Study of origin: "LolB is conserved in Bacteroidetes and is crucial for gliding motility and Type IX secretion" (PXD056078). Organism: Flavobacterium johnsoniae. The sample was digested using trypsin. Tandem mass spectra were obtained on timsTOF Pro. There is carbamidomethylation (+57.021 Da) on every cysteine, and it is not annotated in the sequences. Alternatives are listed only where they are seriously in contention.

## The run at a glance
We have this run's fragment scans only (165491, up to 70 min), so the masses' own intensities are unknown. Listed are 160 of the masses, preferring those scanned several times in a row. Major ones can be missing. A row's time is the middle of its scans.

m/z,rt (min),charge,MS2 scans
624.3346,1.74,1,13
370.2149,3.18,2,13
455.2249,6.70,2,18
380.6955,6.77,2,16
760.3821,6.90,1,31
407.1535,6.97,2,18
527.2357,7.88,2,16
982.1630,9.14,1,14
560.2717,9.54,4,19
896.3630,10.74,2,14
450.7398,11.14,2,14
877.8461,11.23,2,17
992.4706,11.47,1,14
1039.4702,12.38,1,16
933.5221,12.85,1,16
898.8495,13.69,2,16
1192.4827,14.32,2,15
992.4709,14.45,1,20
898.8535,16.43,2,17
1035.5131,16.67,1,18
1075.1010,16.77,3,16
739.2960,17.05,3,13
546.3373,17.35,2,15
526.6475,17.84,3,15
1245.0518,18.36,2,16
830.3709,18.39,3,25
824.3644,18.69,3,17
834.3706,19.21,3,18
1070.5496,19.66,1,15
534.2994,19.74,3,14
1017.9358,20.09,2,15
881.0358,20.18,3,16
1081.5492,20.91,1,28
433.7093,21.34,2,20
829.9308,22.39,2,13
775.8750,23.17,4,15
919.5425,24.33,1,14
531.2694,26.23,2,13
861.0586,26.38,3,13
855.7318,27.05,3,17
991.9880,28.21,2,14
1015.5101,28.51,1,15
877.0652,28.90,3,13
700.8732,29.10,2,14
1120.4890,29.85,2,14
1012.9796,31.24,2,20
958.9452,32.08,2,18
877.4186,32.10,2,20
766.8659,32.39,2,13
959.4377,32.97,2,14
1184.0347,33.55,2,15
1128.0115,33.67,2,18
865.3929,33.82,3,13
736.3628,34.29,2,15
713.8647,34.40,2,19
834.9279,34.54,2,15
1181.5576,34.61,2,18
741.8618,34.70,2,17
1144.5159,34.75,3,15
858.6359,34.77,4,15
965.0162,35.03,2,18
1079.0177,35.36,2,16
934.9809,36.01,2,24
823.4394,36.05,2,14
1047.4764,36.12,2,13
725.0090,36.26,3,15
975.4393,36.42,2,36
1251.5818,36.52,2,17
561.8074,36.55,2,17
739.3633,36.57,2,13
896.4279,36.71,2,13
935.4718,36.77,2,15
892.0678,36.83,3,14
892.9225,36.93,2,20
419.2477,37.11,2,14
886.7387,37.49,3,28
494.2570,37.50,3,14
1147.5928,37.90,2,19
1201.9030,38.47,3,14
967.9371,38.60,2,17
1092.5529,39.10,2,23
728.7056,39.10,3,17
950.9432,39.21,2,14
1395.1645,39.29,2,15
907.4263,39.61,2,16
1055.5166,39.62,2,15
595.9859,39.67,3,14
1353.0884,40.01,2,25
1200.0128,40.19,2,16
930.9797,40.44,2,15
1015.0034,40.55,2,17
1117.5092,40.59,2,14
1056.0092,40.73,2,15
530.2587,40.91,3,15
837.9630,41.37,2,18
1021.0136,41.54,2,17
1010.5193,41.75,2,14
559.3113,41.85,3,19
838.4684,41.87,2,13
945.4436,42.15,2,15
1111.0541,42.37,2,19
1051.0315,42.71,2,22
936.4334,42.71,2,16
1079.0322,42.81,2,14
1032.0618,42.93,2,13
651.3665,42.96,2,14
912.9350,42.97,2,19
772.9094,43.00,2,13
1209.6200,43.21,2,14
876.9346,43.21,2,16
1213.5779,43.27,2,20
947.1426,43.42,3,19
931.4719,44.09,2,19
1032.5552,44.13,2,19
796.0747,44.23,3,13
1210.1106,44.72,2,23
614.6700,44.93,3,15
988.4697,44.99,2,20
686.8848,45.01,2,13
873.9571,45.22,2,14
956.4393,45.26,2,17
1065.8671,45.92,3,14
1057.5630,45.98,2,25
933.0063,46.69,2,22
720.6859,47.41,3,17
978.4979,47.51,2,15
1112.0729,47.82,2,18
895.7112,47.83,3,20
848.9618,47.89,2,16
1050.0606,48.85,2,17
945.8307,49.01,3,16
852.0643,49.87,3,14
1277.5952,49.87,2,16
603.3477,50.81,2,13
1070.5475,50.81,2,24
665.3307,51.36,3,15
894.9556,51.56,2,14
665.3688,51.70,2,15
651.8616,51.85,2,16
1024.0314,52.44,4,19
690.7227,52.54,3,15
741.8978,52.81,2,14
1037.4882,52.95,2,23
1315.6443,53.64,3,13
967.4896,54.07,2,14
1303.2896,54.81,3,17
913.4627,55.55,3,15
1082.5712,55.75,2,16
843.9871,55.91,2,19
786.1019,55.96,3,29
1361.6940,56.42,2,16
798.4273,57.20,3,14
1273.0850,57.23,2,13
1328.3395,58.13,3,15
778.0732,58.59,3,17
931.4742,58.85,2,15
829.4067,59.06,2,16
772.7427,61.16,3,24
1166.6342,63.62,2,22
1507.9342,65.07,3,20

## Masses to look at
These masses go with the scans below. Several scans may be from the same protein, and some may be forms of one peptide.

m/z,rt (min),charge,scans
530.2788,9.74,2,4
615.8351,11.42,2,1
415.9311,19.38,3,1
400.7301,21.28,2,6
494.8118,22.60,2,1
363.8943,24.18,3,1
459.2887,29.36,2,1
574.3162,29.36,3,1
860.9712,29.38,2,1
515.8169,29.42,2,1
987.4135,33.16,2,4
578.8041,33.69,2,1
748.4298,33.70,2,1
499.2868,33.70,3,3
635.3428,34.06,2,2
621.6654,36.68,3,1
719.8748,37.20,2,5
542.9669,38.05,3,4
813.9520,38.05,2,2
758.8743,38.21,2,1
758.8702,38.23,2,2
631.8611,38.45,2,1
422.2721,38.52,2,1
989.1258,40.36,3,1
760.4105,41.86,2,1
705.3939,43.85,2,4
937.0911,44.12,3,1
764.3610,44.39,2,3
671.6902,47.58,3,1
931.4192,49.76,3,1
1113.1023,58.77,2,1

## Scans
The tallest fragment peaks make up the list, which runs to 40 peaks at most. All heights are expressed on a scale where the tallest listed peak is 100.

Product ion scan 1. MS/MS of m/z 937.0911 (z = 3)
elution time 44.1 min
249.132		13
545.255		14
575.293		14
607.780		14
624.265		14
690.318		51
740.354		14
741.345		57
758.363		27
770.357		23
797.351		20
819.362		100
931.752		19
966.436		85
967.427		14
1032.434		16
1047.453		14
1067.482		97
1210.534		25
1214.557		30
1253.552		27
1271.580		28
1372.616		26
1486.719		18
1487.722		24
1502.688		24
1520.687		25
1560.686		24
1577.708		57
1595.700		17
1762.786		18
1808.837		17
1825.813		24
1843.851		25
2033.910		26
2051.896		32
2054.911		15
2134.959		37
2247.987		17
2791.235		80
Fragment ions:
y5+: 575.293
y6+: 690.318
y7+: 819.362
y8+: 966.436
y9+: 1067.482
y10+: 1214.557
y10++: 607.780
y11+: 1271.580
y12+: 1372.616
y15+: 1762.786
y18+: 2051.896
b5+: 545.255
b7+: 758.363
b10+: 1047.453
b11+: 1210.534
b15+: 1595.700
b17+: 1843.851
y11-H2O+: 1253.552
y18-H2O+: 2033.910
y20-NH3+: 2247.987
b7-H2O+: 740.354
b7-NH3+: 741.345
b14-H2O+: 1520.687
b15-H2O+: 1577.708
b17-H2O+: 1825.813
Best candidate: QTDLSNVSSDYLNTGFTFEDNGTQR
Chance of being right: 99%

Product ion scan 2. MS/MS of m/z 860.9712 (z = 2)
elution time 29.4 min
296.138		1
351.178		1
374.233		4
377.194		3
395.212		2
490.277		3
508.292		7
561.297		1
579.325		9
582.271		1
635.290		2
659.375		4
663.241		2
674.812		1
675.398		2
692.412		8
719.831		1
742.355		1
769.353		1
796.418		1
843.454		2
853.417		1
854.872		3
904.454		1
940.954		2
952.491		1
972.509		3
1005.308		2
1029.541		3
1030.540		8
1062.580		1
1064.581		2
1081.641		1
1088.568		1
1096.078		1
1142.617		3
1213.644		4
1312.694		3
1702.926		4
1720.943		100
Fragment ions:
y4+: 374.233
y7+: 659.375
y10+: 972.509
y11+: 1029.541
y12+: 1142.617
y13+: 1213.644
b3+: 296.138
b5+: 508.292
b6+: 579.325
b7+: 692.412
b11+: 1062.580
b4-H2O+: 377.194
b5-H2O+: 490.277
precursor+: 1720.943
Best candidate: GHTVIAIGQNAGEVAGVK
Chance of being right: 90%

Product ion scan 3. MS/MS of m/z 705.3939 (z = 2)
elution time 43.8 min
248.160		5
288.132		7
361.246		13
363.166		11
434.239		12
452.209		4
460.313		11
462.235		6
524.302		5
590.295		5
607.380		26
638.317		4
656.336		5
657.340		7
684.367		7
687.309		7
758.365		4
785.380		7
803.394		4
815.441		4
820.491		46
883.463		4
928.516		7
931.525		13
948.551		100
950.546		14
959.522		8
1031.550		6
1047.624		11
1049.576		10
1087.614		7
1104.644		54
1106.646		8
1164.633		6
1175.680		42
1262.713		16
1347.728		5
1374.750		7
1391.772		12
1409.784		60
Fragment ions:
y2+: 248.160
y3+: 361.246
y4+: 460.313
y5+: 607.380
y7+: 820.491
y8+: 948.551
y9+: 1047.624
y10+: 1104.644
y11+: 1175.680
y12+: 1262.713
b4+: 363.166
b5+: 462.235
b6+: 590.295
b8+: 803.394
y8-NH3+: 931.525
y10-NH3+: 1087.614
b3-H2O+: 288.132
b7-NH3+: 687.309
a5+: 434.239
precursor+: 1409.784
Best candidate: FSAGVQNVFVLTK
Chance of being right: 99%

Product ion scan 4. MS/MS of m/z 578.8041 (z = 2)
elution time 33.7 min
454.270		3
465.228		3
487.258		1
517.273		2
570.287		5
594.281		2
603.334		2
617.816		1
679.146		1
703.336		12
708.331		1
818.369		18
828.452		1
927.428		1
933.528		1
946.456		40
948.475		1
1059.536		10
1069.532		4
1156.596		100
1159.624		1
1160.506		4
Fragment ions:
y4+: 517.273
y6+: 703.336
y7+: 818.369
y8+: 946.456
y9+: 1059.536
b4+: 454.270
y8-NH3++: 465.228
precursor-NH3++: 570.287
precursor+: 1156.596
Best candidate: PIKDGENIDR
Chance of being right: 99%

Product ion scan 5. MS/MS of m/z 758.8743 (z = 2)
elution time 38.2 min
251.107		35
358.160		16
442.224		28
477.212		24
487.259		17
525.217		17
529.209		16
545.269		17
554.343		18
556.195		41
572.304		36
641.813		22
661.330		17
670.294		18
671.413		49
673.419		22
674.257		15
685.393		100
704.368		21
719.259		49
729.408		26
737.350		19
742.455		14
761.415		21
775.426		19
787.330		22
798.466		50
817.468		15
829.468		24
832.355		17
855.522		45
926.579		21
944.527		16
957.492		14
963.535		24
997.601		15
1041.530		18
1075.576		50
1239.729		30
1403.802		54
Fragment ions:
y5+: 572.304
y6+: 685.393
y7+: 798.466
y9+: 1075.576
b4+: 556.195
b5+: 719.259
b6+: 832.355
y8-NH3+: 944.527
a2+: 251.107
Best candidate: DYYNYIIEAQPK
Chance of being right: 90%

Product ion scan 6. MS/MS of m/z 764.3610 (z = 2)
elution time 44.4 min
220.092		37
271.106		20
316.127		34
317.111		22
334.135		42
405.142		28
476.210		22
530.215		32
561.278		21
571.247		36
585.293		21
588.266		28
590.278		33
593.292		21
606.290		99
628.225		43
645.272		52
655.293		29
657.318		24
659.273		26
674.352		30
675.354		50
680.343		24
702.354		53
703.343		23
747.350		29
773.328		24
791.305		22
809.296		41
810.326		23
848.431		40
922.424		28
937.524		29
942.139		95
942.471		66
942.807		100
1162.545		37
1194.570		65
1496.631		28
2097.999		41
Fragment ions:
y2+: 220.092
y3+: 334.135
y8+: 922.424
b6+: 606.290
b11+: 1194.570
y3-H2O+: 316.127
y3-NH3+: 317.111
y5-NH3+: 530.215
b8-H2O+: 848.431
int FDNV: 476.210
Best candidate: ASLGNYIFDNVNSN
Chance of being right: 60%
Not ruled out: something unlisted (40%)

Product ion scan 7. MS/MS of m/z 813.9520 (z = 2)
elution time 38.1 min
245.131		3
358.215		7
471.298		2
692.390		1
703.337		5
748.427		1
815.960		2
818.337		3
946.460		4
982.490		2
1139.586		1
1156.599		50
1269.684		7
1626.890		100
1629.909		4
Fragment ions:
y6+: 703.337
y8+: 946.460
y10+: 1156.599
y11+: 1269.684
y13++: 748.427
b2+: 245.131
b3+: 358.215
b4+: 471.298
y10-NH3+: 1139.586
precursor+: 1626.890
Best candidate: MLIIPIKDGENIDR
Chance of being right: 90%

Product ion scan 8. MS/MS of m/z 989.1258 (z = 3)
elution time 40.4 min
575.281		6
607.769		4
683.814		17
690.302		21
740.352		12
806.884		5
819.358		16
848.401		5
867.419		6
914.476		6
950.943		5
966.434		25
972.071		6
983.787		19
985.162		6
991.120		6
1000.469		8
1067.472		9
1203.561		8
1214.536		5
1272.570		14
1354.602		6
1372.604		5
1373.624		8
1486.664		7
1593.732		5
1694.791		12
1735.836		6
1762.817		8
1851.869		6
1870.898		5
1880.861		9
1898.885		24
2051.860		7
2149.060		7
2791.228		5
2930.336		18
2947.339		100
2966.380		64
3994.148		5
Relative to scan 1, this peptide measures about 156.10 Da heavier. Shared peaks include scan 1's y7+, y8+, y9+, y10+, y10++, y12+, y15+ and y18+. Moved by the same mass: that scan's b7+ to 914.476 (b8+ here), b10+ to 1203.561 (b11+ here).
Fragment ions:
y5+: 575.281
y7+: 819.358
y8+: 966.434
y9+: 1067.472
y10+: 1214.536
y10++: 607.769
y12+: 1372.604
y13+: 1486.664
y15+: 1762.817
y18+: 2051.860
b8+: 914.476
b11+: 1203.561
b12++: 683.814
b13++: 740.352
b14+: 1593.732
b15+: 1694.791
b17+: 1898.885
b18++: 1000.469
b25+: 2791.228
y12-H2O+: 1354.602
b16-H2O++: 867.419
b17-H2O+: 1880.861
b23-H2O++: 1272.570
a17+: 1870.898
Best candidate: RQTDLSNVSSDYLNTGFTFEDNGTQR
Chance of being right: 90%

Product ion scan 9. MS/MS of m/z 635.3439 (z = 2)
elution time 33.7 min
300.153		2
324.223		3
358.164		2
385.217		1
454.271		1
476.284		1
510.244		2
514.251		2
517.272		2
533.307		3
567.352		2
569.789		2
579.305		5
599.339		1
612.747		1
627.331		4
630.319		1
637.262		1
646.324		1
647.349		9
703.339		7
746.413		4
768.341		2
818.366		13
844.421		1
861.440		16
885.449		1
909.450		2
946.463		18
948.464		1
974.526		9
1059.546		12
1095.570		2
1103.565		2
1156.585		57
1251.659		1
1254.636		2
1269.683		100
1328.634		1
Compared with scan 4, this peptide measures about 113.08 Da heavier. Recurring here: scan 4's y4+, y6+, y7+, y8+ and y9+. Moved by the same mass: scan 4's b4+ to 567.352 (b5+ here).
Fragment ions:
y4+: 517.272
y6+: 703.339
y7+: 818.366
y8+: 946.463
y9+: 1059.546
b5+: 567.352
b10+: 1095.570
y3-H2O+: 385.217
precursor+: 1269.683
Best candidate: IPIKDGENIDR
Chance of being right: 99%

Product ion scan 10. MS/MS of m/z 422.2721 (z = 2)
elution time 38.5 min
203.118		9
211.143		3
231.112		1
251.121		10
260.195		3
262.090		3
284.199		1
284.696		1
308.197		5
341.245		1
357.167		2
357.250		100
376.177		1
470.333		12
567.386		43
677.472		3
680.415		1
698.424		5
Fragment ions:
y2+: 260.195
y3+: 357.250
y4+: 470.333
int IP: 211.143
Best candidate: M[Oxidation]LIIPIK
Chance of being right: 90%

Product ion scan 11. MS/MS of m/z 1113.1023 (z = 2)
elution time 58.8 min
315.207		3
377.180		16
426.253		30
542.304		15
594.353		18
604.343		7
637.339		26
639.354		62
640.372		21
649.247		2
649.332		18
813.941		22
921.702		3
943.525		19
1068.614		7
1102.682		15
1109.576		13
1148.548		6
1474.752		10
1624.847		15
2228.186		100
Fragment ions: no ion series assigned
Best candidate: unidentified

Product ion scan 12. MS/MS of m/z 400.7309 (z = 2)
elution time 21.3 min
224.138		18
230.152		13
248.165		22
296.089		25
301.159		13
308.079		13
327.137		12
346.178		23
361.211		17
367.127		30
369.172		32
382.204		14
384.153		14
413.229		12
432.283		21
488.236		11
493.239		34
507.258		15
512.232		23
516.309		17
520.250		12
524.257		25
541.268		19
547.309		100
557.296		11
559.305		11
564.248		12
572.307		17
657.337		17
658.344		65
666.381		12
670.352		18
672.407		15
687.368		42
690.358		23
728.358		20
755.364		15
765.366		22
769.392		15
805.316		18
Fragment ions: no ion series assigned
Best candidate: unassigned

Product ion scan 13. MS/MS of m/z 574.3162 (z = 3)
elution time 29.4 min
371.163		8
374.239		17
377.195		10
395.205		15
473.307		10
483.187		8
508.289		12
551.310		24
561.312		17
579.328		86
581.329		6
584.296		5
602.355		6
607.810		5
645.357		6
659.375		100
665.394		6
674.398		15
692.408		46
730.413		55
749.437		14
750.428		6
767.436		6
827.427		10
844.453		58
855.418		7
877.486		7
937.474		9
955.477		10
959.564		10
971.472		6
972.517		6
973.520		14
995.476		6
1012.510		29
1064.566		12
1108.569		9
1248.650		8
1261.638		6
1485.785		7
Same neutral mass as scan 2, at another charge and at about the same time. Shared peaks include scan 2's b5+, b6+, b7+, y4+, y7+ and y10+.
Fragment ions:
y4+: 374.239
y5+: 473.307
y6+: 602.355
y7+: 659.375
y8+: 730.413
y9+: 844.453
y10+: 972.517
b4+: 395.205
b5+: 508.289
b6+: 579.328
b7+: 692.408
b8+: 749.437
b9+: 877.486
b13+: 1248.650
y9-NH3+: 827.427
y10-NH3+: 955.477
y11-NH3+: 1012.510
b4-H2O+: 377.195
b6-H2O+: 561.312
b7-H2O+: 674.398
b10-H2O+: 973.520
Best candidate: GHTVIAIGQNAGEVAGVK
Chance of being right: 99%

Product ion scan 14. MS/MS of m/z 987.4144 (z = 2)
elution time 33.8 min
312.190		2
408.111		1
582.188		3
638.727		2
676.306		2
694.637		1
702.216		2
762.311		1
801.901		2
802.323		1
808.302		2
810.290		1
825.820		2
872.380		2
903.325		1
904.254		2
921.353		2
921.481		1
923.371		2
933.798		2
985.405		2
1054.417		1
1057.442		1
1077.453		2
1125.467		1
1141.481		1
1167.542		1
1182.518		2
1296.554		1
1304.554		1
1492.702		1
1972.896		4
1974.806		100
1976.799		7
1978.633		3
Fragment ions: no ion series assigned
Best candidate: no confident match

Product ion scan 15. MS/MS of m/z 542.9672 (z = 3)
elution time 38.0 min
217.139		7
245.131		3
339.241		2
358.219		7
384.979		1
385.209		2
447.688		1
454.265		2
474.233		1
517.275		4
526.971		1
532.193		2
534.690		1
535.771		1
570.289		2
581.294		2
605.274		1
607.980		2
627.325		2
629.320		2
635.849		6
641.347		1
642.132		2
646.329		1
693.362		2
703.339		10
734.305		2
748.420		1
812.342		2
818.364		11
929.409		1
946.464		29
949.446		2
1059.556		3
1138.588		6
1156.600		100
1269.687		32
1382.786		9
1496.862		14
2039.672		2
The same neutral mass as scan 7, in a different charge state and at about the same time. The peaks in common include that scan's b2+, b3+, y6+, y8+, y10+, y11+ and y13++.
Fragment ions:
y4+: 517.275
y6+: 703.339
y7+: 818.364
y8+: 946.464
y9+: 1059.556
y10+: 1156.600
y11+: 1269.687
y12+: 1382.786
y13++: 748.420
b2+: 245.131
b3+: 358.219
y10-H2O+: 1138.588
y10-NH3++: 570.289
b8-NH3++: 454.265
a2+: 217.139
int PIK: 339.241
Best candidate: MLIIPIKDGENIDR
Chance of being right: 99%

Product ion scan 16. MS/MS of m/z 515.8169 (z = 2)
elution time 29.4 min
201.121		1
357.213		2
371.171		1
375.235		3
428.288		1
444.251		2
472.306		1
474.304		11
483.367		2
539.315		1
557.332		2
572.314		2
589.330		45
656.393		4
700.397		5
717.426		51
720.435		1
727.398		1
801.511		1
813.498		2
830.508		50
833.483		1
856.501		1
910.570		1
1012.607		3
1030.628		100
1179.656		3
Fragment ions:
y3+: 375.235
y4+: 474.304
y5+: 589.330
y6+: 717.426
y7+: 830.508
y8++: 472.306
b2+: 201.121
b5+: 557.332
b6+: 656.393
b8+: 856.501
y5-NH3+: 572.314
y6-NH3+: 700.397
y7-NH3+: 813.498
b5-H2O+: 539.315
precursor+: 1030.628
int LKD: 357.213
Best candidate: SLLKDVSLR
Chance of being right: 99%

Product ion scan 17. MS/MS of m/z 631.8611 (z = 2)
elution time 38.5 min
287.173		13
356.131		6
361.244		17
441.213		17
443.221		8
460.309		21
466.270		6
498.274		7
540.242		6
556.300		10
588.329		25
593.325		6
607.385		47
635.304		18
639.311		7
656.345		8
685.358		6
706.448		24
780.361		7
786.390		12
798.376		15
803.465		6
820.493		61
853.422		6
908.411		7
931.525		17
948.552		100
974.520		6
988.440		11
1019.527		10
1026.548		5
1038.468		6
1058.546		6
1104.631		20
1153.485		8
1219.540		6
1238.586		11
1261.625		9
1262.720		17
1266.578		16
Relative to scan 3, this peptide measures about 147.07 Da lighter. Recurring here: scan 3's y3+, y4+, y5+, y7+, y8+ and y10+. Shifted by that mass: scan 3's b6+ to 443.221 (b5+ here).
Fragment ions:
y3+: 361.244
y4+: 460.309
y5+: 607.385
y6+: 706.448
y7+: 820.493
y8+: 948.552
y10+: 1104.631
b5+: 443.221
b7+: 656.345
y7-NH3+: 803.465
y8-NH3+: 931.525
y8-NH3++: 466.270
b6-NH3+: 540.242
b7-NH3+: 639.311
b8-NH3+: 786.390
Best candidate: SAGVQNVFVLTK
Chance of being right: 99%

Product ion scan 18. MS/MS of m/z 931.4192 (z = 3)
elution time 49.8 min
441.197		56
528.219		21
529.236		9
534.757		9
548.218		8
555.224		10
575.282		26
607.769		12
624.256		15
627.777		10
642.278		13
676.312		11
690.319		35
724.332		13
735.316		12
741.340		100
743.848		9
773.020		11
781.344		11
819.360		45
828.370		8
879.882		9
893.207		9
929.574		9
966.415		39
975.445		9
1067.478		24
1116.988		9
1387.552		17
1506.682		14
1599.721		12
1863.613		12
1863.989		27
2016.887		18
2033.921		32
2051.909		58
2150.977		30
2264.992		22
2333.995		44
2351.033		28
Against scan 1, the neutral mass is about 17.02 Da lighter. Recurring here: that scan's y5+, y6+, y7+, y8+, y9+, y10++ and y18+. Shifted by that mass: that scan's b7+ to 741.340.
Fragment ions:
y5+: 575.282
y6+: 690.319
y7+: 819.360
y8+: 966.415
y9+: 1067.478
y10++: 607.769
y14+: 1599.721
y18+: 2051.909
y19+: 2150.977
y20+: 2264.992
b4+: 441.197
b6+: 642.278
b7+: 741.340
b8+: 828.370
y11-NH3++: 627.777
y13-NH3++: 735.316
y18-H2O+: 2033.921
y21-H2O+: 2333.995
b6-H2O+: 624.256
Best candidate: [Gln->pyro-Glu]-QTDLSNVSSDYLNTGFTFEDNGTQR
Chance of being right: 99%

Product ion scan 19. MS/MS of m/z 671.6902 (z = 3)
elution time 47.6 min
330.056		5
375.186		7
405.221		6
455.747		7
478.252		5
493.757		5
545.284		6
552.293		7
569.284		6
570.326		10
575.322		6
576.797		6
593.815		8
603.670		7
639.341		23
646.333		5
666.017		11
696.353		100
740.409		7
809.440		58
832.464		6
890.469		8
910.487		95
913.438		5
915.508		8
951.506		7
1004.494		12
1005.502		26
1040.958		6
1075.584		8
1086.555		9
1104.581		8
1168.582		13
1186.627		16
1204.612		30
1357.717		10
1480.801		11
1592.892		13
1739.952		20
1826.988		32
Fragment ions:
y5+: 639.341
y6+: 696.353
y7+: 809.440
y7++: 405.221
y8+: 910.487
y8++: 455.747
y13++: 740.409
y14+: 1592.892
y15+: 1739.952
y16+: 1826.988
b8+: 890.469
b9+: 1004.494
b10++: 552.293
b11+: 1204.612
b9-H2O++: 493.757
b10-NH3+: 1086.555
b11-H2O+: 1186.627
b11-H2O++: 593.815
b13-NH3+: 1357.717
precursor-NH3+++: 666.017
Best candidate: DASFIKLDNVTLGYTLDK
Chance of being right: 99%

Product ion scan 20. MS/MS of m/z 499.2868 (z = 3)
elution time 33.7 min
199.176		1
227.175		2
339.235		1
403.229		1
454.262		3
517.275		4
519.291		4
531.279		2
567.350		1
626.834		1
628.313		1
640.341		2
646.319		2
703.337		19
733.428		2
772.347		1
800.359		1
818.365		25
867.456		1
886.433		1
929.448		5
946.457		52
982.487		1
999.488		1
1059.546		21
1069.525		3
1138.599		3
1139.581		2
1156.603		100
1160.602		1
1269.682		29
Against scan 15, this peptide measures about 131.04 Da lighter. The peaks in common include scan 15's y4+, y6+, y7+, y8+, y9+, y10+ and y11+. Shifted by that mass: scan 15's b3+ to 227.175 (b2+ here).
Fragment ions:
y3+: 403.229
y4+: 517.275
y5+: 646.319
y6+: 703.337
y7+: 818.365
y8+: 946.457
y9+: 1059.546
y10+: 1156.603
y11+: 1269.682
b2+: 227.175
y5-H2O+: 628.313
y7-H2O+: 800.359
y8-NH3+: 929.448
y10-H2O+: 1138.599
y10-NH3+: 1139.581
y11-NH3++: 626.834
Best candidate: LIIPIKDGENIDR
Chance of being right: 99%

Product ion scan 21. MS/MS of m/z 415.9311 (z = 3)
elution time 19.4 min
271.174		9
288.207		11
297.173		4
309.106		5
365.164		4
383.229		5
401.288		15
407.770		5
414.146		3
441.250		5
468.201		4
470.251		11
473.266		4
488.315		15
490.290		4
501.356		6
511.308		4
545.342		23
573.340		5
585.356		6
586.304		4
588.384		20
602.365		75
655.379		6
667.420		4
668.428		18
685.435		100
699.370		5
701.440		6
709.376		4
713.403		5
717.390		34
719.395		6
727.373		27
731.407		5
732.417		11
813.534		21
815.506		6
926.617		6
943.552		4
Fragment ions:
y4+: 501.356
y5+: 588.384
y6+: 685.435
y7+: 813.534
y8+: 926.617
b9+: 943.552
y6-H2O+: 667.420
int PSVV: 383.229
Best candidate: TAFIKPSVVKR
Chance of being right: 99%

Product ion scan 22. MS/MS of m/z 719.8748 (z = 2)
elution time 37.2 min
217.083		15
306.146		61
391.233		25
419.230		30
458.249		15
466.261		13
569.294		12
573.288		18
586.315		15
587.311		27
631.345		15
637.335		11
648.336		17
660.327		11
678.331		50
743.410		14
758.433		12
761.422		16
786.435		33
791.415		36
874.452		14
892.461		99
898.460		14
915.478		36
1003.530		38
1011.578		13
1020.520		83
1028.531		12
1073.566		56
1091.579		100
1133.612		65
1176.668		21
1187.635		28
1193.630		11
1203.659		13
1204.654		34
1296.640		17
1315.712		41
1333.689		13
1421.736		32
Fragment ions:
y6+: 678.331
y7+: 791.415
y8+: 892.461
y9+: 1020.520
y10+: 1133.612
b3+: 306.146
b4+: 419.230
b6+: 648.336
b7+: 761.422
b10+: 1091.579
b11+: 1204.654
b12+: 1333.689
y2-H2O+: 217.083
y6-H2O+: 660.327
y8-H2O+: 874.452
b7-H2O+: 743.410
b10-H2O+: 1073.566
b11-NH3+: 1187.635
a4+: 391.233
a11+: 1176.668
Best candidate: AAYIQTLKDSLES
Chance of being right: 99%

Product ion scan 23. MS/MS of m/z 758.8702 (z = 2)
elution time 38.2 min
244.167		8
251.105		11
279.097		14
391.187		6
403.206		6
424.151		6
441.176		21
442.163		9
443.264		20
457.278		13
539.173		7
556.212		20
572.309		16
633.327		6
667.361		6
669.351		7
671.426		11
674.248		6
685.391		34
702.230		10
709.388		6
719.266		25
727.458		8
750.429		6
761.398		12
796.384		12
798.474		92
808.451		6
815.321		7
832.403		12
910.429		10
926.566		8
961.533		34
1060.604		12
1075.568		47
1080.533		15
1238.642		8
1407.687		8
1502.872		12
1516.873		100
The same precursor as scan 5 and at about the same time. Shared peaks include scan 5's b5+, y5+, y6+, y7+ and y9+.
Fragment ions:
y2+: 244.167
y4+: 443.264
y5+: 572.309
y6+: 685.391
y7+: 798.474
y8+: 961.533
y9+: 1075.568
y10+: 1238.642
b2+: 279.097
b3+: 442.163
b4+: 556.212
b5+: 719.266
b3-H2O+: 424.151
b4-NH3+: 539.173
b5-NH3+: 702.230
b6-NH3+: 815.321
a2+: 251.105
int YYN: 441.176
Best candidate: DYYNYIIEAQPK
Chance of being right: 99%

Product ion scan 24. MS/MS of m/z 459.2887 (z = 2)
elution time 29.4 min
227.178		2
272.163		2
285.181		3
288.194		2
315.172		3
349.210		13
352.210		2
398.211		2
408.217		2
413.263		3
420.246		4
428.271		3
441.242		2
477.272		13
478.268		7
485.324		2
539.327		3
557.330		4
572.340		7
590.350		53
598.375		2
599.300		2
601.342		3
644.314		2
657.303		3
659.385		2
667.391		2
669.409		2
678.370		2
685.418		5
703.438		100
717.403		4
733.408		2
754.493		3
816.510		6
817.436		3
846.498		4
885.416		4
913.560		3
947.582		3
Fragment ions:
y3+: 349.210
y4+: 420.246
y5+: 477.272
y6+: 590.350
y7+: 703.438
y8+: 816.510
y6-H2O+: 572.340
y7-H2O+: 685.418
int LL: 227.178
Best candidate: TLLLGATTK
Chance of being right: 99%

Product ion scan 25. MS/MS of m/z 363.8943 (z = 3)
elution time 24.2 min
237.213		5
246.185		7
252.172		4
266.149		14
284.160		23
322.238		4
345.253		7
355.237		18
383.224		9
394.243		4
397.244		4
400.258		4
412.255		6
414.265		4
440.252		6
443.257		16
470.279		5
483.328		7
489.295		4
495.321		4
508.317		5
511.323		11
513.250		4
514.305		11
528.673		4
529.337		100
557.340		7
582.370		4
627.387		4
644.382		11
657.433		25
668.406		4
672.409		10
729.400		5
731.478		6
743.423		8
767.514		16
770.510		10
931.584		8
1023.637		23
Relative to scan 21, this peptide measures about 156.11 Da lighter. Shifted by that mass: that scan's y4+ to 345.253 (y3+ here), y6+ to 529.337 (y5+ here), y7+ to 657.433 (y6+ here), y8+ to 770.510 (y7+ here).
Fragment ions:
y2+: 246.185
y3+: 345.253
y5+: 529.337
y6+: 657.433
y7+: 770.510
y4-H2O+: 414.265
y5-H2O+: 511.323
int PSV-H2O: 266.149
int PSV: 284.160
int KPSV: 412.255
Best candidate: TAFIKPSVVK
Chance of being right: 99%

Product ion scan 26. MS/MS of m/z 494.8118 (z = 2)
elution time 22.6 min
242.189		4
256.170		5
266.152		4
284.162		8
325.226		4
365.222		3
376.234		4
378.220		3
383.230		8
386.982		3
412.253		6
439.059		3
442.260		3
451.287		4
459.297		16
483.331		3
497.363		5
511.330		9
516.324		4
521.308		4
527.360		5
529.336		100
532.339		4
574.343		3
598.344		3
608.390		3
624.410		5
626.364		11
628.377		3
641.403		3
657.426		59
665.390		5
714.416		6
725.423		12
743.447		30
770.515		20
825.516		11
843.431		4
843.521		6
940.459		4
Relative to scan 25, the neutral mass is about 101.05 Da lighter. The peaks in common include that scan's y5+, y6+ and y7+.
Fragment ions:
y5+: 529.336
y6+: 657.426
y7+: 770.515
y8++: 459.297
b7+: 743.447
y5-H2O+: 511.330
b6-H2O+: 626.364
int IK: 242.189
int PSV-H2O: 266.152
int PSV: 284.162
int PSVV: 383.230
Best candidate: AFIKPSVVK
Chance of being right: 99%

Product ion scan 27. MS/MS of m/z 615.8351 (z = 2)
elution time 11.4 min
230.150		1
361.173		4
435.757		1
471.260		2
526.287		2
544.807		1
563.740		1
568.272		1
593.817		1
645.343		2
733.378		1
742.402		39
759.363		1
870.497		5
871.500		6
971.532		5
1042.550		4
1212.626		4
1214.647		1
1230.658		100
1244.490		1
Fragment ions:
y5+: 645.343
y6+: 742.402
y7+: 870.497
y7++: 435.757
y8+: 971.532
b4+: 361.173
b5-H2O+: 471.260
precursor+: 1230.658
y7+ isotope: 871.500
Best candidate: STATKPYHIGR
Chance of being right: 90%

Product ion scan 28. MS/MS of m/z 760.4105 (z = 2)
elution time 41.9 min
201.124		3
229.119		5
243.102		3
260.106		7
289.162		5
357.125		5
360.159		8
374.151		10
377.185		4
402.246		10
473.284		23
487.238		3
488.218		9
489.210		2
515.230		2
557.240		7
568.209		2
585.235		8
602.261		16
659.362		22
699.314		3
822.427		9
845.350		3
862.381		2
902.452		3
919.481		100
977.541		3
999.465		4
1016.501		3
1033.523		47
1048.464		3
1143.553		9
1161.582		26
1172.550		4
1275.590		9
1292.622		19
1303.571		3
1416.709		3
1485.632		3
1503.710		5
Fragment ions:
y8+: 977.541
b8-H2O+: 902.452
Best candidate: NIDTVTLYLNPTR
Chance of being right: 60%
Not ruled out: something unlisted (40%)
Likely co-fragmented peptide: DIMQNPYWAINR (2+), giving b2+ 229.119, y2+ 289.162, b3+ 360.159, y3+ 402.246, y4+ 473.284, b4+ 488.218, b5+ 602.261, y5+ 659.362, b6+ 699.314, y6+ 822.427, b7+ 862.381, y7+ 919.481, y8+ 1033.523, y9+ 1161.582, y10+ 1292.622

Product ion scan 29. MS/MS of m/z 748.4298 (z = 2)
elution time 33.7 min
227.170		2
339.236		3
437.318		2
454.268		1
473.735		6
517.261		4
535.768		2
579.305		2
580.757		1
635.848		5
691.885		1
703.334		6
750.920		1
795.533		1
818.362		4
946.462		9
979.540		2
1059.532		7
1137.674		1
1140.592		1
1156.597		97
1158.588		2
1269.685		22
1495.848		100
Same neutral mass as scan 20, at another charge and at about the same time. The peaks in common include scan 20's y6+, y7+, y8+, y9+, y10+ and y11+.
Fragment ions:
y6+: 703.334
y7+: 818.362
y8+: 946.462
y8++: 473.735
y9+: 1059.532
y10+: 1156.597
y11+: 1269.685
y12++: 691.885
b4+: 437.318
precursor+: 1495.848
int PIKD: 454.268
Best candidate: LIIPIKDGENIDR
Chance of being right: 99%

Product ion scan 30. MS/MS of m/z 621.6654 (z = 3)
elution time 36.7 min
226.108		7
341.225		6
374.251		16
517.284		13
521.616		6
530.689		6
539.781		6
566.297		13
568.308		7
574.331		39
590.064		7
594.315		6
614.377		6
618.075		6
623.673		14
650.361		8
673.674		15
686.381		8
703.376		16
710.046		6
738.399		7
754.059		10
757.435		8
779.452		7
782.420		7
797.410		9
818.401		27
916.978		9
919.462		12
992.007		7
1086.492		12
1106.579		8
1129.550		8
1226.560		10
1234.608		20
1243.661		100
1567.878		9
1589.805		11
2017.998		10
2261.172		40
Fragment ions:
y10++: 568.308
b11+: 1243.661
Best candidate: DENKKITLVSDSSWIK
Chance of being right: 25%
Not ruled out: GGGRLGGFVGTAFGSAGLGPK (5%); something unlisted (70%)

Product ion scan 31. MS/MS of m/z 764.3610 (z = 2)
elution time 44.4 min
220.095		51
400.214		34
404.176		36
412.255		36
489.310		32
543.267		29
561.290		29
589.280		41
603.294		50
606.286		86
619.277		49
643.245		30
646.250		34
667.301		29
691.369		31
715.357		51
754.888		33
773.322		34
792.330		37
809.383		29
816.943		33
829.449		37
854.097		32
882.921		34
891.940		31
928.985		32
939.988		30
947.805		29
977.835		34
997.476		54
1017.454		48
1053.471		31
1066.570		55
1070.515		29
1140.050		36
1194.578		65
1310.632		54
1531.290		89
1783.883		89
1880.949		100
Fragment ions:
y2+: 220.095
b6+: 606.286
b11+: 1194.578
y7-NH3+: 792.330
Best candidate: ASLGNYIFDNVNSN
Chance of being right: 60%
Not ruled out: something unlisted (40%)

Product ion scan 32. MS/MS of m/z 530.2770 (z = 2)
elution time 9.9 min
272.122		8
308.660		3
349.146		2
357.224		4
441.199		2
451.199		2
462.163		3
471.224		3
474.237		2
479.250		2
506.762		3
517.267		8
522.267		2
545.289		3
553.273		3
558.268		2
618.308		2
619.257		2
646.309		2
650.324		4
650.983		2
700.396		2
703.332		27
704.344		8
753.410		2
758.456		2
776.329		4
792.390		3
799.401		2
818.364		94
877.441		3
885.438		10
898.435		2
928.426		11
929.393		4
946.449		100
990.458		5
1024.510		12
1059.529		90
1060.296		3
Relative to scan 4, this peptide measures about 97.05 Da lighter. The peaks in common include scan 4's y4+, y6+, y7+ and y8+.
Fragment ions:
y4+: 517.267
y5+: 646.309
y6+: 703.332
y7+: 818.364
y8+: 946.449
y8-H2O+: 928.426
precursor+: 1059.529
Best candidate: IKDGENIDR
Chance of being right: 99%

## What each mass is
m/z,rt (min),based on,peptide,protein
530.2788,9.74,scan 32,IKDGENIDR,rpsU
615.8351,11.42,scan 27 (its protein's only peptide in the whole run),STATKPYHIGR,"Transcriptional regulator, XRE family (A5FKF6) (rests on one peptide)"
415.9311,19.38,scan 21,TAFIKPSVVKR,rpsU
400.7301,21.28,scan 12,unlabelled,-
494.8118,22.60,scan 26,AFIKPSVVK,rpsU
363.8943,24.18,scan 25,TAFIKPSVVK,rpsU
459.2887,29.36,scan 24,TLLLGATTK,CoA-binding domain-containing protein (A5FN25)
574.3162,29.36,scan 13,GHTVIAIGQNAGEVAGVK,CoA-binding domain-containing protein (A5FN25)
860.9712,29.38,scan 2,GHTVIAIGQNAGEVAGVK,CoA-binding domain-containing protein (A5FN25)
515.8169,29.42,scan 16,SLLKDVSLR,SusC-like TonB-dependent receptor (A5FK31)
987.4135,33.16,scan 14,unlabelled,-
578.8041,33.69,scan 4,PIKDGENIDR,rpsU
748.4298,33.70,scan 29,LIIPIKDGENIDR,rpsU
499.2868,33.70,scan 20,LIIPIKDGENIDR,rpsU
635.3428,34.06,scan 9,IPIKDGENIDR,rpsU
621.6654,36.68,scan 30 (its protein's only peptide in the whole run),DENKKITLVSDSSWIK (only a guess),"Apea-like HEPN domain-containing protein (A0A1M5JAM8), if the peptide is right (rests on one peptide)"
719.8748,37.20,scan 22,AAYIQTLKDSLES,rpsU
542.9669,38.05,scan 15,MLIIPIKDGENIDR,rpsU
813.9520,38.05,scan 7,MLIIPIKDGENIDR,rpsU
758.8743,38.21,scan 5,DYYNYIIEAQPK,CoA-binding domain-containing protein (A5FN25)
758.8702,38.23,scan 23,DYYNYIIEAQPK,CoA-binding domain-containing protein (A5FN25)
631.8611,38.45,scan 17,SAGVQNVFVLTK,SusC-like TonB-dependent receptor (A5FK31)
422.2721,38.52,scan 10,M[Oxidation]LIIPIK,rpsU
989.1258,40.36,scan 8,RQTDLSNVSSDYLNTGFTFEDNGTQR,SusC-like TonB-dependent receptor (A5FK31)
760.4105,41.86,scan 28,NIDTVTLYLNPTR (uncertain),"CoA-binding domain-containing protein (A5FN25), if the peptide is right"
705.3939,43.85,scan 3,FSAGVQNVFVLTK,SusC-like TonB-dependent receptor (A5FK31)
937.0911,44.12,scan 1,QTDLSNVSSDYLNTGFTFEDNGTQR,SusC-like TonB-dependent receptor (A5FK31)
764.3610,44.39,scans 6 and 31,ASLGNYIFDNVNSN (uncertain),"SusC-like TonB-dependent receptor (A5FK31), if the peptide is right"
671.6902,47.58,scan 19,DASFIKLDNVTLGYTLDK,SusC-like TonB-dependent receptor (A5FK31)
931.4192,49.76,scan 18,[Gln->pyro-Glu]-QTDLSNVSSDYLNTGFTFEDNGTQR,SusC-like TonB-dependent receptor (A5FK31)
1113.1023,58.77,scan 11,unlabelled,-

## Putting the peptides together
- Scans 1, 3, 8, 16, 17, 18 and 19: 6 peptides of SusC-like TonB-dependent receptor (Fjoh_1405, A5FK31). These scans cover residues 889-914 and 923-962 of its 993 residues. Scans 6 and 31 may belong here too.
- Scans 2, 5, 13, 23 and 24: 3 peptides of CoA-binding domain-containing protein (Fjoh_0363, A5FN25). These scans cover residues 7-15, 31-48 and 73-84 of its 122 residues. Scan 28 may belong here too.
- Scans 4, 7, 9, 10, 15, 20, 21, 22, 25, 26, 29 and 32: 10 peptides of Small ribosomal subunit protein bS21 (rpsU, A5FIL0). These scans cover residues 1-14, 36-46 and 52-64 of its 64 residues.